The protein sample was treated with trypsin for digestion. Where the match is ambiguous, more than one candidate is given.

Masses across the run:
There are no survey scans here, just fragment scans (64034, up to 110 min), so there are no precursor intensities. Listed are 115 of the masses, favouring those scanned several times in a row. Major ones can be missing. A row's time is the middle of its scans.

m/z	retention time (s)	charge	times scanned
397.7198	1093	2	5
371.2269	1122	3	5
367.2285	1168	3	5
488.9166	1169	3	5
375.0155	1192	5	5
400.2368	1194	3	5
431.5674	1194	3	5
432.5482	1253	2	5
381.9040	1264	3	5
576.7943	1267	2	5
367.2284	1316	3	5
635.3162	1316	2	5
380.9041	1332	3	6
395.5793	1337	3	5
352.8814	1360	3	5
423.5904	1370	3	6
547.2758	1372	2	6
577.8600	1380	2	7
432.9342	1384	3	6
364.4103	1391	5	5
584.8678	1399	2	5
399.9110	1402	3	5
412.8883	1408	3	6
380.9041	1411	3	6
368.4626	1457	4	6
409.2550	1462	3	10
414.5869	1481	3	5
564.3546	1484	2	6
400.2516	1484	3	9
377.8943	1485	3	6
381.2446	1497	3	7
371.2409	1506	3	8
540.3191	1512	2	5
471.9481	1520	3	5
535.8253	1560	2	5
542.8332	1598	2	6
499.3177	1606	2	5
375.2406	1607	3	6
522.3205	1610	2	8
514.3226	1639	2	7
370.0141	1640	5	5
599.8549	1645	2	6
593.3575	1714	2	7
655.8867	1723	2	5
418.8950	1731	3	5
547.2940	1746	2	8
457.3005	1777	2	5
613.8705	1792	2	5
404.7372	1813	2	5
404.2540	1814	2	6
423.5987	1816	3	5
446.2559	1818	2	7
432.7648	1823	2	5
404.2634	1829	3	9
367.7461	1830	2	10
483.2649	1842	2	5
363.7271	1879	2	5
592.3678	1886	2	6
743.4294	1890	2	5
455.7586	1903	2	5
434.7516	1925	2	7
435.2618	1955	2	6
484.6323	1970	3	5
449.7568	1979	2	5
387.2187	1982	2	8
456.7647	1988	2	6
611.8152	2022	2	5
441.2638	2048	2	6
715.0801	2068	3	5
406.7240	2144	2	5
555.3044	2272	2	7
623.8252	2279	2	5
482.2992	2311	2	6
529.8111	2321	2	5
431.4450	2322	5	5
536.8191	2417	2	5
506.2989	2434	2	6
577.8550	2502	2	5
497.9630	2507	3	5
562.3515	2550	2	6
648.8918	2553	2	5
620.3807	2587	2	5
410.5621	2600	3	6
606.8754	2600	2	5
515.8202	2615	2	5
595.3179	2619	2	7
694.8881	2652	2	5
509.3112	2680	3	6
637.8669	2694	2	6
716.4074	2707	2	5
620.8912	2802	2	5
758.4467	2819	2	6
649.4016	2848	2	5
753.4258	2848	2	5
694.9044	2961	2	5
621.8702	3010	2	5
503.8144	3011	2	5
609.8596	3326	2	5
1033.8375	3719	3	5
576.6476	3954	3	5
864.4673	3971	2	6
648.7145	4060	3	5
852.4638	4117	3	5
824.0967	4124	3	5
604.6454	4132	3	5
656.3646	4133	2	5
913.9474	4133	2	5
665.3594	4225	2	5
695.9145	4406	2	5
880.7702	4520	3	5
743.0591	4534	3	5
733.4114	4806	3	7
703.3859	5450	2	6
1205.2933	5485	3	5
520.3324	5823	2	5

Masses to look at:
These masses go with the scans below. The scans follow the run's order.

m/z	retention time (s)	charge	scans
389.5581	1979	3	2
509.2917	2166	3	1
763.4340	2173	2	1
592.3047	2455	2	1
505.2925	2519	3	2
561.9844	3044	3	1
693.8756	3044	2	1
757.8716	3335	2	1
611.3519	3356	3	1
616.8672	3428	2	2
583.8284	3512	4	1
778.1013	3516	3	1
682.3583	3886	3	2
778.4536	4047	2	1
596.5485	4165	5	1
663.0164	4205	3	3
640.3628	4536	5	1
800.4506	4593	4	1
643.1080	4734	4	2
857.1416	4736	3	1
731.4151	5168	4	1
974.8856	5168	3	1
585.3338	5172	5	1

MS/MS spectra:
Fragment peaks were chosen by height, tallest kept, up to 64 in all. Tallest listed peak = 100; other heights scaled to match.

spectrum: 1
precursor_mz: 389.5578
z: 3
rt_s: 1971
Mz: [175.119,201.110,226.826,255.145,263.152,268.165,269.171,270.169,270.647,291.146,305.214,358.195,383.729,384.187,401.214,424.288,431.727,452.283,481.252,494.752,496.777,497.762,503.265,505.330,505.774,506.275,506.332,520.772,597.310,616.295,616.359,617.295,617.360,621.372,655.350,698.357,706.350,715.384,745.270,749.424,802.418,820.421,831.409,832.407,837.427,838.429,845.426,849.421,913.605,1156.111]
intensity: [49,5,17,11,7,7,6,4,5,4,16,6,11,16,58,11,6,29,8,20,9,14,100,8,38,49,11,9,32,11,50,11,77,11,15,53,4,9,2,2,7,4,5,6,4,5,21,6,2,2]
Fragment ions: none made
Sequence: no reliable match

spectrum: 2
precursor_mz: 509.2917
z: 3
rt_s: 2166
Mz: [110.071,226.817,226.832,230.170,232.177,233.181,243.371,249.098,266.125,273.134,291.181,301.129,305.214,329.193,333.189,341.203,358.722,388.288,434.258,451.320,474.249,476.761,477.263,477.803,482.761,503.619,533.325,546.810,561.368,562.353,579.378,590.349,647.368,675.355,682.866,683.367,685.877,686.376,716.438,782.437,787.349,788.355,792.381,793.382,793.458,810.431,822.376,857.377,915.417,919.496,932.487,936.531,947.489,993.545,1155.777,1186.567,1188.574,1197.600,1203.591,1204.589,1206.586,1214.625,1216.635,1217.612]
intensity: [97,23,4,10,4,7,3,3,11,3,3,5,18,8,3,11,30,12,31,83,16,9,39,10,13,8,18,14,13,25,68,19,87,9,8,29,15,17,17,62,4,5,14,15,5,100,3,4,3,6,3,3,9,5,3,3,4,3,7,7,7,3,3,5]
Fragment ions: 810.43 = b5; 110.07 = Imm-H; 647.37 = b4; 451.32 = y1; 579.38 = y2; 782.44 = a5; 434.26 = b1; 358.72 = y3^2; 562.35 = a3; 590.35 = b3; 533.33 = b2; 305.21 = intact tag; 716.44 = y3; 474.25 = b6^2; 546.81 = y7^2; 561.37 = y2-H2O; 266.13 = internal HQ; 947.49 = b6; 503.62 = p-NH3^3; 919.50 = y5-NH3; 993.55 = y6; 301.13 = internal YH; 273.13 = internal YH-CO
Sequence: (+304.21)-EVGGYHQK(+304.21), confident, 99%

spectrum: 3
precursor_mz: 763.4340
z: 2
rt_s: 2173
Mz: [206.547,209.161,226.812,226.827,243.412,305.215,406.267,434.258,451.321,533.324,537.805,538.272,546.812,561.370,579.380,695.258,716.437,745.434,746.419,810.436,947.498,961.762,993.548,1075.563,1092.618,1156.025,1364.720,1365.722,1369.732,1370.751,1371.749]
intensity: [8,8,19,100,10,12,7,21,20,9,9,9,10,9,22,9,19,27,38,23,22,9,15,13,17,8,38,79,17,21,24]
The same neutral mass as scan 2, at another charge and at about the same time. Shared peaks include scan 2's b2, b5, b6, y1, y2, y3, y6 and y7^2.
Fragment ions: 810.44 = b5; 579.38 = y2; 947.50 = b6; 434.26 = b1; 451.32 = y1; 716.44 = y3; 1092.62 = y7; 993.55 = y6; 1075.56 = b7; 305.22 = intact tag; 546.81 = y7^2; 533.32 = b2; 561.37 = y2-H2O; 538.27 = b7^2; 406.27 = a1
Sequence: (+304.21)-EVGGYHQK(+304.21), confident, 98%

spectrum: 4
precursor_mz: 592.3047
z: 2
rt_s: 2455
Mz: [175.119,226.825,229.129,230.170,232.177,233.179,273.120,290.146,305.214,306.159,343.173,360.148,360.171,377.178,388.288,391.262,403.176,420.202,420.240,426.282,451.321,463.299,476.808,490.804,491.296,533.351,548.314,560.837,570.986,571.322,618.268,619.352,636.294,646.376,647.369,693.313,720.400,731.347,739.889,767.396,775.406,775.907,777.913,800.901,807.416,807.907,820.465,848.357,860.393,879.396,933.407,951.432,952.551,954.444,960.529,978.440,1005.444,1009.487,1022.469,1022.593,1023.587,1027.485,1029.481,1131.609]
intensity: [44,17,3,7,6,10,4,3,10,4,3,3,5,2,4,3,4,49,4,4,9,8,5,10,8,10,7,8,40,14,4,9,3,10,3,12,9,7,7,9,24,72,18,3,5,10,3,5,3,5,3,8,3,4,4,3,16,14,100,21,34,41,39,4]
Fragment ions: 175.12 = y1; 1009.49 = b7; 693.31 = y7; 305.21 = intact tag; 619.35 = b3; 720.40 = b4; 491.30 = b1; 463.30 = a1; 548.31 = b2; 273.12 = y2-NH3; 636.29 = y6; 360.15 = y3-NH3; 290.15 = y2; 377.18 = y3
Sequence: (+304.21)-WGATSSDR, confident, 99%

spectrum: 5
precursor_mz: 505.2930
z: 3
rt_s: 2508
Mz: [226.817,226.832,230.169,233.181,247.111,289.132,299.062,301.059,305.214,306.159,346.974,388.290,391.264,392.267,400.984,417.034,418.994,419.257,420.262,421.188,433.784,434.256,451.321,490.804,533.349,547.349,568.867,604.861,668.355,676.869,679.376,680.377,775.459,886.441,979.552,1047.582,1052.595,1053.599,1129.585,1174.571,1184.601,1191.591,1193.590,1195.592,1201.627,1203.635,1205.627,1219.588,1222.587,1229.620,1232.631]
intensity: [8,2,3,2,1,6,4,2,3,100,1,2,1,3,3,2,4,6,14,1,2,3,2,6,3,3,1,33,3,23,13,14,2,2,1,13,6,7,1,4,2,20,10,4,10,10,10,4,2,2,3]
Fragment ions: 306.16 = y2; 604.86 = b5^2; 490.80 = b3^2; 289.13 = y2-NH3; 434.26 = b1; 305.21 = intact tag; 547.35 = b4^2; 433.78 = b2^2; 775.46 = internal K(+304.21)NID; 421.19 = y3
Sequence: (+304.21)-EK(+304.21)NIDMR, fairly confident, 95%

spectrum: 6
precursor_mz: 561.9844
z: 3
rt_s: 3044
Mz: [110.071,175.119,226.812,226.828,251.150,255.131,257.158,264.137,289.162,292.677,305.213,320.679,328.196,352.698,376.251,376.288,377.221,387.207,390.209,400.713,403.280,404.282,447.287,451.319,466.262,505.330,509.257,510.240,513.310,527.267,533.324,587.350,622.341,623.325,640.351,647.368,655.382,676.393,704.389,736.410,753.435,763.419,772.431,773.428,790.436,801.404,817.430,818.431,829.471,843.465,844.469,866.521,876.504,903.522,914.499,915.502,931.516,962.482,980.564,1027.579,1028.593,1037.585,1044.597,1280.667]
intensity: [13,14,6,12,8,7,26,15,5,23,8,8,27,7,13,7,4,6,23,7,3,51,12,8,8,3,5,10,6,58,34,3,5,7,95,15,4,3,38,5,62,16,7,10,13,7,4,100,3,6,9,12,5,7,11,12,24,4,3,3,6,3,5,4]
Fragment ions: 818.43 = b5; 640.35 = y5; 753.44 = y6; 527.27 = y4; 404.28 = b1; 704.39 = b4; 533.32 = b2; 931.52 = b6; 390.21 = y3; 647.37 = b3; 264.14 = y4^2; 175.12 = y1; 110.07 = Imm-H; 790.44 = a5; 866.52 = y7; 510.24 = y4-NH3; 320.68 = y5^2; 305.21 = intact tag; 251.15 = internal LH; 801.40 = b5-NH3; 255.13 = y4-H2O^2; 903.52 = a6; 376.29 = a1; 623.33 = y5-NH3; 1044.60 = b7; 289.16 = y2; 622.34 = y5-H2O; 509.26 = y4-H2O; 736.41 = y6-NH3; 377.22 = y6^2; 1280.67 = y11; 980.56 = y8; 676.39 = a4; 1027.58 = b7-NH3; 1037.59 = y9; 505.33 = a2
Sequence: (+304.21)-VENGNIILHTNR, confident, 99%
Further peaks fit a co-eluting peptide: (+304.21)-AHAAIAAGQLAVER (3+), giving 513.31 = b2; 587.35 = y5; 655.38 = b4; 772.43 = y7; 843.47 = y8; 914.50 = y9

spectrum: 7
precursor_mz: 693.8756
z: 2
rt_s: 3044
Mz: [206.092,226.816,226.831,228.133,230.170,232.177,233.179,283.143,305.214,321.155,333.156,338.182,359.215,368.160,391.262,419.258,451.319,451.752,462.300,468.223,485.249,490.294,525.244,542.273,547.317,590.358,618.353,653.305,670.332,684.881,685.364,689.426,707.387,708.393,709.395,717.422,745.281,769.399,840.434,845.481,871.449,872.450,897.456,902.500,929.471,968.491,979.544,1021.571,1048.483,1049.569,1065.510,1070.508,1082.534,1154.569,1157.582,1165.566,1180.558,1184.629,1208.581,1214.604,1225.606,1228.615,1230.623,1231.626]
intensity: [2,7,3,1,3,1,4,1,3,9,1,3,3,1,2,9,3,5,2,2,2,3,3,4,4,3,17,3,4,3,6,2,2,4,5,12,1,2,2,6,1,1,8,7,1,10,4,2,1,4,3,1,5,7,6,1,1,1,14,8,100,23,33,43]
Fragment ions: 618.35 = b4; 717.42 = b5; 968.49 = y9; 419.26 = b1; 321.16 = y2-NH3; 897.46 = y8; 902.50 = b7; 685.36 = p-NH3^2; 845.48 = b6; 1049.57 = b8; 670.33 = y5; 542.27 = y4; 547.32 = b3; 490.29 = b2; 653.31 = y5-NH3; 305.21 = intact tag; 590.36 = a4; 525.24 = y4-NH3; 338.18 = y2; 468.22 = y3-NH3; 769.40 = y6; 1021.57 = a8; 840.43 = y7; 689.43 = a5; 462.30 = a2; 391.26 = a1; 485.25 = y3; 333.16 = internal QGF; 228.13 = internal GAV; 368.16 = internal GFY
Sequence: (+304.21)-NAGAVQGFYR, confident, 99%

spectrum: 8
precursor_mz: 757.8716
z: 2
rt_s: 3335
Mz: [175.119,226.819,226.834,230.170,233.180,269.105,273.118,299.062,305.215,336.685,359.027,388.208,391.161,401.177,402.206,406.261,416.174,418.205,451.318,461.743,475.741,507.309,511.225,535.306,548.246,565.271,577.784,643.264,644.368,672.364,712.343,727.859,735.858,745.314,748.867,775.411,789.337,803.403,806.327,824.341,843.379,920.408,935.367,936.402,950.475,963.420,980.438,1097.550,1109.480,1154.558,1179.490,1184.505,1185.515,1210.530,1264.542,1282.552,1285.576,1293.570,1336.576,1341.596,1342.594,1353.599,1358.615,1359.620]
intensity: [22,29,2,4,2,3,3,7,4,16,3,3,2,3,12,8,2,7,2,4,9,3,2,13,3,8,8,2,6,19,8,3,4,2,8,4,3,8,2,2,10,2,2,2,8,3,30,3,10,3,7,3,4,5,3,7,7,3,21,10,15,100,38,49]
Fragment ions: 980.44 = y8; 175.12 = y1; 672.36 = b3; 535.31 = b2; 1109.48 = y9; 843.38 = y7; 475.74 = b5^2; 577.78 = b7^2; 406.26 = b1; 950.48 = b5; 748.87 = p-H2O^2; 803.40 = b4; 712.34 = y6; 565.27 = y5; 418.21 = y4; 644.37 = a3; 775.41 = a4; 305.22 = intact tag; 1097.55 = b6; 273.12 = y2-NH3; 507.31 = a2; 1154.56 = b7; 548.25 = y5-NH3; 401.18 = y4-NH3; 963.42 = y8-NH3; 416.17 = internal HMF; 391.16 = internal FGAD
Sequence: (+304.21)-TEHMFFGADR, confident, 99%

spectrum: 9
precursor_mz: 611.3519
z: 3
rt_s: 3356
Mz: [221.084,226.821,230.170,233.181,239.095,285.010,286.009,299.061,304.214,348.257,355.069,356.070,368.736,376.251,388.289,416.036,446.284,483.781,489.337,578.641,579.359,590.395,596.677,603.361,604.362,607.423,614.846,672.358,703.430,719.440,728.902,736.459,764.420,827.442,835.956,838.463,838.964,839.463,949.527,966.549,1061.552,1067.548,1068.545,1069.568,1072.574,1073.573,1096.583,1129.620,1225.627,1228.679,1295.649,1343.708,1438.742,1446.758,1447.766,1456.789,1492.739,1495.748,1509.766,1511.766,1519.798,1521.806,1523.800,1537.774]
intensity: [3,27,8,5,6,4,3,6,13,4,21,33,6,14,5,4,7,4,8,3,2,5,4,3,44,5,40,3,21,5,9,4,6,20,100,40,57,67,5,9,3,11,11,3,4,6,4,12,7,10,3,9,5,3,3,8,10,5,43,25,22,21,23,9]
Fragment ions: 604.36 = b3; 614.85 = y7^2; 703.43 = b4; 376.25 = b1; 304.21 = y2^2; 1129.62 = y6; 1228.68 = y7; 1343.71 = y8; 728.90 = y9^2; 966.55 = y5; 1456.79 = y9; 489.34 = b2; 1225.63 = b8; 368.74 = y3^2; 607.42 = y2; 949.53 = b6-H2O; 590.40 = y2-NH3; 719.44 = y3-NH3; 483.78 = y5^2; 736.46 = y3; 1096.58 = b7; 348.26 = a1; 672.36 = y8^2
Sequence: (+304.21)-ALDVYTEEK(+304.21)R, confident, 99%

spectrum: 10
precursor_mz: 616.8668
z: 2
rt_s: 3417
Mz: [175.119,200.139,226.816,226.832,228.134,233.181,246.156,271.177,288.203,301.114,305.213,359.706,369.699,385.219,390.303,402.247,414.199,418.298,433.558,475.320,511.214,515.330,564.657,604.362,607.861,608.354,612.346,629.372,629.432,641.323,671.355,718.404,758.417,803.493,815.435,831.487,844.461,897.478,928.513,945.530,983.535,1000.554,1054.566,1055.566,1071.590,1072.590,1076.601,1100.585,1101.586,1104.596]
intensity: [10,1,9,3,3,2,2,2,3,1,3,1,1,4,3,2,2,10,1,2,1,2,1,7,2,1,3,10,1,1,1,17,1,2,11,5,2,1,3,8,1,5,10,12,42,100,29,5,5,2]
Fragment ions: 718.40 = b4; 815.44 = y7; 629.37 = y5; 175.12 = y1; 418.30 = b1; 945.53 = b6; 604.36 = b3; 831.49 = b5; 385.22 = y3-NH3; 390.30 = a1; 928.51 = b6-NH3; 612.35 = y5-NH3; 288.20 = y2; 305.21 = intact tag; 803.49 = a5; 402.25 = y3; 515.33 = y4; 414.20 = internal GENI; 271.18 = y2-NH3; 475.32 = b2; 607.86 = p-H2O^2; 758.42 = y6; 301.11 = internal GEN; 608.35 = p-NH3^2
Sequence: (+304.21)-IGENINIR, confident, 99%

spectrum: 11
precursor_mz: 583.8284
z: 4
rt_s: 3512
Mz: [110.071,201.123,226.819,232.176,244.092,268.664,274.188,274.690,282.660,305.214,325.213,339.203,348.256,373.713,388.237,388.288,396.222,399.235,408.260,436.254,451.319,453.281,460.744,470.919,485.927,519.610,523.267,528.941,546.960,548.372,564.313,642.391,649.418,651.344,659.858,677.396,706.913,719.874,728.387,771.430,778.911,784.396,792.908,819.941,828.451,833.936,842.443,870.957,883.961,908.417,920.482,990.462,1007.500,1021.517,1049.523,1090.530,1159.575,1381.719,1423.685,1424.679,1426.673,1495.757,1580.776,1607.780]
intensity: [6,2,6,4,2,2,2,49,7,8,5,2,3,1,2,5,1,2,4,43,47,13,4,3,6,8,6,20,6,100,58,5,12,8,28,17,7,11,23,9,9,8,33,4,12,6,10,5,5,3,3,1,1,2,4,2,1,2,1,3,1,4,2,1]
Fragment ions: 548.37 = y2; 564.31 = b2; 274.69 = y2^2; 451.32 = y1; 436.25 = b1; 792.91 = b10^2; 659.86 = b8^2; 728.39 = b9^2; 528.94 = b10^3; 677.40 = b3; 828.45 = y11^2; 649.42 = y3; 719.87 = b9-NH3^2; 842.44 = b11^2; 771.43 = y10^2; 651.34 = b8-NH3^2; 784.40 = b10-NH3^2; 305.21 = intact tag; 706.91 = y9^2; 485.93 = b9^3; 833.94 = b11-NH3^2; 110.07 = Imm-H; 325.21 = y3^2; 883.96 = b12-H2O^2; 642.39 = y8^2; 408.26 = a1; 819.94 = y11-NH3^2; 1049.52 = b6; 920.48 = b5; 244.09 = internal NE; 201.12 = internal VT; 399.24 = internal ELR
Sequence: (+304.21)-MQLNEELRHEVTPK(+304.21), confident, 99%

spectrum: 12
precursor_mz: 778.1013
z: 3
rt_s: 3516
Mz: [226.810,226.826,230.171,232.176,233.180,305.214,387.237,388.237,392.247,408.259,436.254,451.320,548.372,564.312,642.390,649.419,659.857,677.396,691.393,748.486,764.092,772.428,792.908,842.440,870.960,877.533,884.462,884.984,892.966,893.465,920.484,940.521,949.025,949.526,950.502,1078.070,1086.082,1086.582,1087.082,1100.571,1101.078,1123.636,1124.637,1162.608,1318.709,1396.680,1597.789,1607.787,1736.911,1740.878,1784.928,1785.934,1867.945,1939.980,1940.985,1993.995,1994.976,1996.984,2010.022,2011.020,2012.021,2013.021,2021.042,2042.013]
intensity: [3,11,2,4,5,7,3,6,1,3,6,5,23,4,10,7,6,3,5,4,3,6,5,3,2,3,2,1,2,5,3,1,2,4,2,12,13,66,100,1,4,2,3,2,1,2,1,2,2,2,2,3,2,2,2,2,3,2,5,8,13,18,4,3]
Same neutral mass as scan 11, in a different charge state and at about the same time. Shared peaks include scan 11's b5, b8^2, b10^2, b11^2, y1, y2, y3 and y8^2.
Fragment ions: 548.37 = y2; 642.39 = y8^2; 649.42 = y3; 305.21 = intact tag; 659.86 = b8^2; 772.43 = p-NH3^3; 436.25 = b1; 451.32 = y1; 792.91 = b10^2; 893.47 = b12^2 isotope; 748.49 = y4; 564.31 = b2; 949.53 = y13^2 isotope; 920.48 = b5; 1785.93 = b12 isotope; 877.53 = y5; 842.44 = b11^2; 677.40 = b3; 408.26 = a1; 949.03 = y13^2; 892.97 = b12^2; 1784.93 = b12; 1162.61 = b7; 1318.71 = b8
Sequence: (+304.21)-MQLNEELRHEVTPK(+304.21), confident, 99%

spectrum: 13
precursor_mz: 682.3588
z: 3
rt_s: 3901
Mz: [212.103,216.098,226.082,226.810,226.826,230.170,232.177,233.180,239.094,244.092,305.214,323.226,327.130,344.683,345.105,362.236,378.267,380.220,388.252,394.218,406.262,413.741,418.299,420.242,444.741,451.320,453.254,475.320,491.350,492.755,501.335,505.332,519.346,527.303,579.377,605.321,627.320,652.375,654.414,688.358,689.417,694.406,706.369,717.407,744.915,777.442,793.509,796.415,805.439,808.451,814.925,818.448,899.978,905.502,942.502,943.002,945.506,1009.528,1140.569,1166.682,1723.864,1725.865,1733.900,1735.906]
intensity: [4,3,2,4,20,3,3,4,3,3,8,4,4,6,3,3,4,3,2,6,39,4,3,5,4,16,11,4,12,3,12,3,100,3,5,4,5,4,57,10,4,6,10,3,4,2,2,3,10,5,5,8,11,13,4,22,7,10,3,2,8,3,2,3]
Fragment ions: 451.32 = y1; 905.50 = y5; 453.25 = y5^2; 706.37 = b5; 688.36 = b5-H2O; 1009.53 = b8; 805.44 = b6; 305.21 = intact tag; 694.41 = y3; 579.38 = y2; 420.24 = b1; 808.45 = y4; 605.32 = b4; 327.13 = internal PND; 444.74 = y5-NH3^2; 1140.57 = b9; 777.44 = a6
Sequence: (+304.21)-N(+0.98)GGATVFGMPNDQK(+304.21), confident, 99%

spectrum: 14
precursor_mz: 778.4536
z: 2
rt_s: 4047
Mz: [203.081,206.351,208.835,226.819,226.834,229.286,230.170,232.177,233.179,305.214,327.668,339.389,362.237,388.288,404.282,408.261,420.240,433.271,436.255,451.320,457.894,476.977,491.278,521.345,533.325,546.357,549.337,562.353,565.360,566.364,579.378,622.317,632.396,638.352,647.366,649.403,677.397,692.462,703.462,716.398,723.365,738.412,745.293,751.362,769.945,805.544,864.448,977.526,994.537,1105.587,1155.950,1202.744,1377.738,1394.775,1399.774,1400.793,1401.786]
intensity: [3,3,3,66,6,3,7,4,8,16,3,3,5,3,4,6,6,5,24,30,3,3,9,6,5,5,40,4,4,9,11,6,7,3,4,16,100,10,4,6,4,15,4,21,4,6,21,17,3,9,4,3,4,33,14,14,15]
Fragment ions: 451.32 = y1; 751.36 = b4; 864.45 = b5; 977.53 = b6; 305.21 = intact tag; 579.38 = y2; 692.46 = y3; 1105.59 = b7; 491.28 = b2; 805.54 = y4; 622.32 = b3; 533.33 = y6^2; 362.24 = b1; 562.35 = y2-NH3; 723.37 = a4; 769.95 = p-NH3^2
Sequence: (+304.21)-GEMELLQK(+304.21), confident, 99%

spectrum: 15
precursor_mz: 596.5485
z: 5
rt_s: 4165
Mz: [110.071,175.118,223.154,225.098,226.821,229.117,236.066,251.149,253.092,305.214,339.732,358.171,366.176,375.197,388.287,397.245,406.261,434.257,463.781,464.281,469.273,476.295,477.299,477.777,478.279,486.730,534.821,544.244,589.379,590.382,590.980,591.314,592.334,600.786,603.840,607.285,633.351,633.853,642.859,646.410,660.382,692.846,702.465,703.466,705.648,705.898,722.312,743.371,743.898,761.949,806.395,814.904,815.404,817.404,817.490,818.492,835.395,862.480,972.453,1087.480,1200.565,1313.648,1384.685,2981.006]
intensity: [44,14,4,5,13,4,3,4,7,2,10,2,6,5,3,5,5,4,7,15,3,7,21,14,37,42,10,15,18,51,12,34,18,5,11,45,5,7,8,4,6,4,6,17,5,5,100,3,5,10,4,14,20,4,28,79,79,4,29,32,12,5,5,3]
Fragment ions: 110.07 = Imm-H; 175.12 = y1; 226.82 = y3^3; 603.84 = y8^2; 339.73 = y3^2; 761.95 = b8^2; 660.38 = y9^2; 406.26 = a1; 397.25 = y4^2; 434.26 = b1; 862.48 = b5; 646.41 = b3; 305.21 = intact tag
Sequence: (+304.21)-EIVSELDK(+304.21)HIIGQDN(+0.98)AK(+304.21)R, leaning, 65%

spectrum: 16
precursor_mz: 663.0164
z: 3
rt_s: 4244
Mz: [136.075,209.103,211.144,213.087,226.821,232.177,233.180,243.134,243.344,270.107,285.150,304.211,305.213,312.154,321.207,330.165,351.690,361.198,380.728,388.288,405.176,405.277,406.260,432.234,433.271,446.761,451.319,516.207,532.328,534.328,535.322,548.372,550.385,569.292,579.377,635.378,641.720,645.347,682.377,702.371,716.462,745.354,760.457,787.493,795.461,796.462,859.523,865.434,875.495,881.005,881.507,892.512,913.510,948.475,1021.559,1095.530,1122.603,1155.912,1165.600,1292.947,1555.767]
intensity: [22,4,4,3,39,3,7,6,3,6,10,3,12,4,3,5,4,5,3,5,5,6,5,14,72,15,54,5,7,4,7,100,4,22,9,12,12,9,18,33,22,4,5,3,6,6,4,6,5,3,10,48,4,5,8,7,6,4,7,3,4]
Fragment ions: 433.27 = b1; 892.51 = y7; 702.37 = b4; 136.08 = Imm-Y; 569.29 = y4; 682.38 = y5; 446.76 = y7^2; 432.23 = y3; 305.21 = intact tag; 285.15 = y4^2; 645.35 = b3; 1021.56 = y8; 1095.53 = b7; 865.43 = b5; 1122.60 = y9; 796.46 = y6 isotope; 795.46 = y6; 405.28 = a1; 270.11 = internal PN(+0.98)G; 948.48 = b6-H2O; 361.20 = y2; 209.10 = internal HA; 211.14 = internal PL; 213.09 = internal PN(+0.98)
Sequence: (+304.21)-QPN(+0.98)GYTEPLLHAWR, fairly confident, 95%

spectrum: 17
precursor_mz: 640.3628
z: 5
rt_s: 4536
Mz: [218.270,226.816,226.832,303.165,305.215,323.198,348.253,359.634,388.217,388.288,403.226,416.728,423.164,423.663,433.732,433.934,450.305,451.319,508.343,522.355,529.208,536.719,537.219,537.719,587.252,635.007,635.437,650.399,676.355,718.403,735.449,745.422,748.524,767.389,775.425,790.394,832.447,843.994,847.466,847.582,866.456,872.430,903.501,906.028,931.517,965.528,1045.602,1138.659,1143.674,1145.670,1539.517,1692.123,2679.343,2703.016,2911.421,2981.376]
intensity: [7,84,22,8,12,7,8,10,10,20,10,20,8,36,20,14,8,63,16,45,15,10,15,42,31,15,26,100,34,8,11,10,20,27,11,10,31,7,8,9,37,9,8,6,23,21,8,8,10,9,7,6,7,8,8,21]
Fragment ions: 650.40 = y6^2; 451.32 = y1; 676.36 = b4; 832.45 = b6; 931.52 = b7; 508.34 = y2; 433.93 = y6^3; 305.22 = intact tag; 735.45 = y8^2; 775.43 = b5; 1143.67 = b9
Sequence: (+304.21)-NEGAVGVIVTNGPESGLPDK(+304.21)FGK(+304.21), fairly confident, 90%

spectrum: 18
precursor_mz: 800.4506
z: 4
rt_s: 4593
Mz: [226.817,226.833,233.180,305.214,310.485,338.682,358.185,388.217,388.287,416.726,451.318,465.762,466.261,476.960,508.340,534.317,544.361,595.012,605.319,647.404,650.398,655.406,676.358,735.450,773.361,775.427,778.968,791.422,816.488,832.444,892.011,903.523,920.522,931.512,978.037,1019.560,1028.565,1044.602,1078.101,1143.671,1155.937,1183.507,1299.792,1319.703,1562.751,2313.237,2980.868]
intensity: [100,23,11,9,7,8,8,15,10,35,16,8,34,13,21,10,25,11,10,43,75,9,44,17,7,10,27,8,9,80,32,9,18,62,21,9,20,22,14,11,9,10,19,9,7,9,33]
Against scan 17, this peptide measures about 1.00 Da heavier. The peaks in common include scan 17's b5, b6, b7, b9, y1, y2, y6^2 and y8^2.
Fragment ions: 832.44 = b6; 650.40 = y6^2; 931.51 = b7; 676.36 = b4; 892.01 = y11^2; 778.97 = y9^2; 544.36 = y4^2; 1044.60 = b8; 508.34 = y2; 978.04 = y13^2; 1028.57 = y14^2; 1299.79 = y6; 920.52 = y12^2; 735.45 = y8^2; 451.32 = y1; 1078.10 = y15^2; 1143.67 = b9; 595.01 = y11^3; 775.43 = b5; 605.32 = b3; 903.52 = a7; 305.21 = intact tag; 1019.56 = y14-H2O^2; 655.41 = y3
Sequence: (+304.21)-NEGAVGVIVTN(+0.98)GPESGLPDK(+304.21)FGK(+304.21), confident, 99%

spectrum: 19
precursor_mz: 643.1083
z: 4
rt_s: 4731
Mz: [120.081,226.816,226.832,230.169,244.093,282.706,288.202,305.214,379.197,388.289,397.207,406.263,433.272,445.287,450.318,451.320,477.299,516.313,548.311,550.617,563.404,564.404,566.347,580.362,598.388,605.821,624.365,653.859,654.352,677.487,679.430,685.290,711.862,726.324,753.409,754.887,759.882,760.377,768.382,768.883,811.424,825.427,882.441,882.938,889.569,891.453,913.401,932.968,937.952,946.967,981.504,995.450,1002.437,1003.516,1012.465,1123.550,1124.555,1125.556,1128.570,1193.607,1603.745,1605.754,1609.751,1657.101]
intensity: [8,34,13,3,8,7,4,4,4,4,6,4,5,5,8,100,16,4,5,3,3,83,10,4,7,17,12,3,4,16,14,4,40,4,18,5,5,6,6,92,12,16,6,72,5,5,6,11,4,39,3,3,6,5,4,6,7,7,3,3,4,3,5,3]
Fragment ions: 451.32 = y1; 768.88 = b11^2; 564.40 = y2; 882.94 = b13^2; 711.86 = b10^2; 946.97 = b14^2; 753.41 = b4; 605.82 = b8^2; 477.30 = b2; 677.49 = y3; 825.43 = b12^2; 624.37 = b3; 120.08 = Imm-F; 244.09 = internal DQ; 282.71 = y2^2; 760.38 = b11-NH3^2; 759.88 = b11-H2O^2; 548.31 = b7^2; 1003.52 = b15^2; 305.21 = intact tag; 654.35 = b9^2; 406.26 = b1; 1193.61 = b8-NH3
Sequence: (+304.21)-TAFEVSRDPDNLDQLLK(+304.21), confident, 99%

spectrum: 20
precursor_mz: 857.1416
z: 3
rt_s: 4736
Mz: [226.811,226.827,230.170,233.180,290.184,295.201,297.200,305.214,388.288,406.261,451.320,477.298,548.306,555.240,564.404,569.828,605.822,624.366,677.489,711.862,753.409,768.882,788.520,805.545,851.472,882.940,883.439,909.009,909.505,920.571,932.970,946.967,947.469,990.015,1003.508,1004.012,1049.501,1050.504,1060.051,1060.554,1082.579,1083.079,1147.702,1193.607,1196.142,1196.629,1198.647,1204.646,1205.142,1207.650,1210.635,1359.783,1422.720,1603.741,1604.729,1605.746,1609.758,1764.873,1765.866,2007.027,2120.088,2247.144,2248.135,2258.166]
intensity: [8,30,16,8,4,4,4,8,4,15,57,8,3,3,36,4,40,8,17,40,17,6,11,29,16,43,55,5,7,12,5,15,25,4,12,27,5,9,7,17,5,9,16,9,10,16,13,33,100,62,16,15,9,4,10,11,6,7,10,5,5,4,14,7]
The same neutral mass as scan 19, at another charge and at about the same time. The peaks in common include that scan's b10^2, b11^2, b13^2, b14^2, b15^2, y1, y2 and y3.
Fragment ions: 451.32 = y1; 883.44 = b13^2 isotope; 882.94 = b13^2; 711.86 = b10^2; 605.82 = b8^2; 564.40 = y2; 805.55 = y4; 1004.01 = b15^2 isotope; 947.47 = b14^2 isotope; 753.41 = b4; 677.49 = y3; 1060.55 = b16^2 isotope; 1147.70 = y7; 851.47 = p-NH3^3; 1210.64 = b8; 1359.78 = y9; 946.97 = b14^2; 406.26 = b1; 1003.51 = b15^2; 920.57 = y5; 788.52 = y4-NH3; 1765.87 = b13 isotope; 1422.72 = b10; 1193.61 = b8-NH3; 1083.08 = y16^2 isotope; 305.21 = intact tag; 477.30 = b2; 624.37 = b3; 1060.05 = b16^2; 1764.87 = b13; 909.51 = y13^2 isotope; 768.88 = b11^2; 1082.58 = y16^2; 909.01 = y13^2; 548.31 = b7^2; 555.24 = internal PDNLD
Sequence: (+304.21)-TAFEVSRDPDNLDQLLK(+304.21), confident, 99%

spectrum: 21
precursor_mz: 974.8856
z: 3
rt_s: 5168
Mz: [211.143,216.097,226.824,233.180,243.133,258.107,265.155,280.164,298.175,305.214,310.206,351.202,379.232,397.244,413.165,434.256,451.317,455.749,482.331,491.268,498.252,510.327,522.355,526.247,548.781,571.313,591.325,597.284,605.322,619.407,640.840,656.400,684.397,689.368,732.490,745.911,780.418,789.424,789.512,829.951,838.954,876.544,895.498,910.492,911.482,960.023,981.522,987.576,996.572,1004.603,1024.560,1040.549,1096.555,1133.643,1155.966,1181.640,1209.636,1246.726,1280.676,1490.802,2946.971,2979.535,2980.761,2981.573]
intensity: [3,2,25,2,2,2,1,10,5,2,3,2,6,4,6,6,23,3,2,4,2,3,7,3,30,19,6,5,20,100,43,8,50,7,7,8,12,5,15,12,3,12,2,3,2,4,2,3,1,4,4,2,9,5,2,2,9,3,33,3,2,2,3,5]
Fragment ions: 619.41 = y3; 684.40 = b3; 640.84 = b9^2; 1280.68 = b9; 548.78 = b7^2; 451.32 = y1; 605.32 = b8^2; 571.31 = b2; 789.51 = y5; 829.95 = b13-H2O^2; 876.54 = y6; 780.42 = b12-H2O^2; 280.16 = internal PLS-H2O; 1209.64 = b8; 1096.56 = b7; 745.91 = b11^2; 656.40 = a3; 689.37 = b10^2; 522.36 = y2; 732.49 = y4; 434.26 = b1; 413.17 = internal PEAD; 789.42 = b12^2; 1133.64 = y8; 298.18 = internal PLS; 597.28 = internal PEADLA; 1004.60 = y7; 960.02 = b15^2; 397.24 = internal PLSV; 491.27 = b6^2; 910.49 = b5; 987.58 = y7-NH3; 211.14 = internal IP; 510.33 = internal PLSVL; 838.95 = b13^2; 455.75 = b5^2; 1246.73 = y9; 310.21 = y3^2; 526.25 = internal PEADL; 1490.80 = b11; 895.50 = b14^2; 305.21 = intact tag; 1181.64 = a8; 243.13 = internal LE; 981.52 = b6; 216.10 = internal QS; 258.11 = internal EQ
Sequence: (+304.21)-EHIPEADLAPLSVLEQSGLPAK(+304.21), confident, 99%

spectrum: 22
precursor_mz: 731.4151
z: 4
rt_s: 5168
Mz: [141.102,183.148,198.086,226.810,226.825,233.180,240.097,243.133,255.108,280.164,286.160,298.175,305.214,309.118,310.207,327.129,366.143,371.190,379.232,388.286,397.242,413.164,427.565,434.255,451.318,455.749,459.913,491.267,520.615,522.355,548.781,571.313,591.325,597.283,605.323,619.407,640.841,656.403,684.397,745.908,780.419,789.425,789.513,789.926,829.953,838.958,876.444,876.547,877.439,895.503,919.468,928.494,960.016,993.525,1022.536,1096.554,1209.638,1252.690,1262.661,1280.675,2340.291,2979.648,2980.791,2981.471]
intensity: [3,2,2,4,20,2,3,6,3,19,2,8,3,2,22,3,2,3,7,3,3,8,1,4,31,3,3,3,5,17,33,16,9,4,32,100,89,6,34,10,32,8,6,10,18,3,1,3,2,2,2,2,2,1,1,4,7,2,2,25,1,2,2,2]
Same neutral mass as scan 21, at another charge and at about the same time. The peaks in common include scan 21's b14^2, b15^2, y1, y2, y3, y3^2, y5 and y6.
Fragment ions: 619.41 = y3; 640.84 = b9^2; 684.40 = b3; 548.78 = b7^2; 780.42 = b12-H2O^2; 605.32 = b8^2; 451.32 = y1; 1280.68 = b9; 310.21 = y3^2; 280.16 = internal PLS-H2O; 829.95 = b13-H2O^2; 522.36 = y2; 571.31 = b2; 745.91 = b11^2; 789.93 = b12^2 isotope; 789.43 = b12^2; 413.16 = internal PEAD; 298.18 = internal PLS; 1209.64 = b8; 789.51 = y5; 243.13 = internal LE; 656.40 = a3; 597.28 = internal PEADLA; 1096.55 = b7; 434.26 = b1; 371.19 = internal LEQ; 397.24 = internal PLSV; 876.55 = y6; 455.75 = b5^2; 491.27 = b6^2; 305.21 = intact tag; 838.96 = b13^2; 286.16 = b2^2; 960.02 = b15^2; 1262.66 = b9-H2O; 895.50 = b14^2
Sequence: (+304.21)-EHIPEADLAPLSVLEQSGLPAK(+304.21), confident, 99%

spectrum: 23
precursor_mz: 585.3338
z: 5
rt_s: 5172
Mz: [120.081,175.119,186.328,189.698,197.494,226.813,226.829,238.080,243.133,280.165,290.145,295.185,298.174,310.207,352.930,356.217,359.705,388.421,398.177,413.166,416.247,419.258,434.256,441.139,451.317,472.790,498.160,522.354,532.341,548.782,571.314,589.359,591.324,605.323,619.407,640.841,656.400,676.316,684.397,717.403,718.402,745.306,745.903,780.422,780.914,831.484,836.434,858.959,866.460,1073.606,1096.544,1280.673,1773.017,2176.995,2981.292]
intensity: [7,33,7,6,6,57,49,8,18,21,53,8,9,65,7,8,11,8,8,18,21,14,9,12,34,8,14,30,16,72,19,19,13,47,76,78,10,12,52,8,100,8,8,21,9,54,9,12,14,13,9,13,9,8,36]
The same neutral mass as scan 22, at another charge and at about the same time. The peaks in common include scan 22's b8^2, b9, b9^2, b11^2, y1, y2, y3 and y3^2.
Fragment ions: 640.84 = b9^2; 619.41 = y3; 548.78 = b7^2; 310.21 = y3^2; 684.40 = b3; 605.32 = b8^2; 451.32 = y1; 522.35 = y2; 780.42 = b12-H2O^2; 280.17 = internal PLS-H2O; 571.31 = b2; 413.17 = internal PEAD; 243.13 = internal LE; 1280.67 = b9; 656.40 = a3; 434.26 = b1; 1096.54 = b7; 298.17 = internal PLS; 745.90 = b11^2
Sequence: (+304.21)-EHIPEADLAPLSVLEQSGLPAK(+304.21), fairly confident, 90%

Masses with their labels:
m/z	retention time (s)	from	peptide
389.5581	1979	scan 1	not assigned
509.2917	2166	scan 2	(+304.21)-EVGGYHQK(+304.21)
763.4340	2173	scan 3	(+304.21)-EVGGYHQK(+304.21)
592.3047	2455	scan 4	(+304.21)-WGATSSDR
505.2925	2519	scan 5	(+304.21)-EK(+304.21)NIDMR
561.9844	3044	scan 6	(+304.21)-VENGNIILHTNR
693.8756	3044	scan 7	(+304.21)-NAGAVQGFYR
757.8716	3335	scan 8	(+304.21)-TEHMFFGADR
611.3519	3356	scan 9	(+304.21)-ALDVYTEEK(+304.21)R
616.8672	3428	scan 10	(+304.21)-IGENINIR
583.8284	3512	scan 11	(+304.21)-MQLNEELRHEVTPK(+304.21)
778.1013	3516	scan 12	(+304.21)-MQLNEELRHEVTPK(+304.21)
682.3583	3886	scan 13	(+304.21)-N(+0.98)GGATVFGMPNDQK(+304.21)
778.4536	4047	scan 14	(+304.21)-GEMELLQK(+304.21)
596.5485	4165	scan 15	(+304.21)-EIVSELDK(+304.21)HIIGQDN(+0.98)AK(+304.21)R (uncertain)
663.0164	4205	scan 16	(+304.21)-QPN(+0.98)GYTEPLLHAWR
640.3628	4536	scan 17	(+304.21)-NEGAVGVIVTNGPESGLPDK(+304.21)FGK(+304.21)
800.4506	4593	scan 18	(+304.21)-NEGAVGVIVTN(+0.98)GPESGLPDK(+304.21)FGK(+304.21)
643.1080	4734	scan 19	(+304.21)-TAFEVSRDPDNLDQLLK(+304.21)
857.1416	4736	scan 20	(+304.21)-TAFEVSRDPDNLDQLLK(+304.21)
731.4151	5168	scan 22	(+304.21)-EHIPEADLAPLSVLEQSGLPAK(+304.21)
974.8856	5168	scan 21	(+304.21)-EHIPEADLAPLSVLEQSGLPAK(+304.21)
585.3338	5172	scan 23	(+304.21)-EHIPEADLAPLSVLEQSGLPAK(+304.21)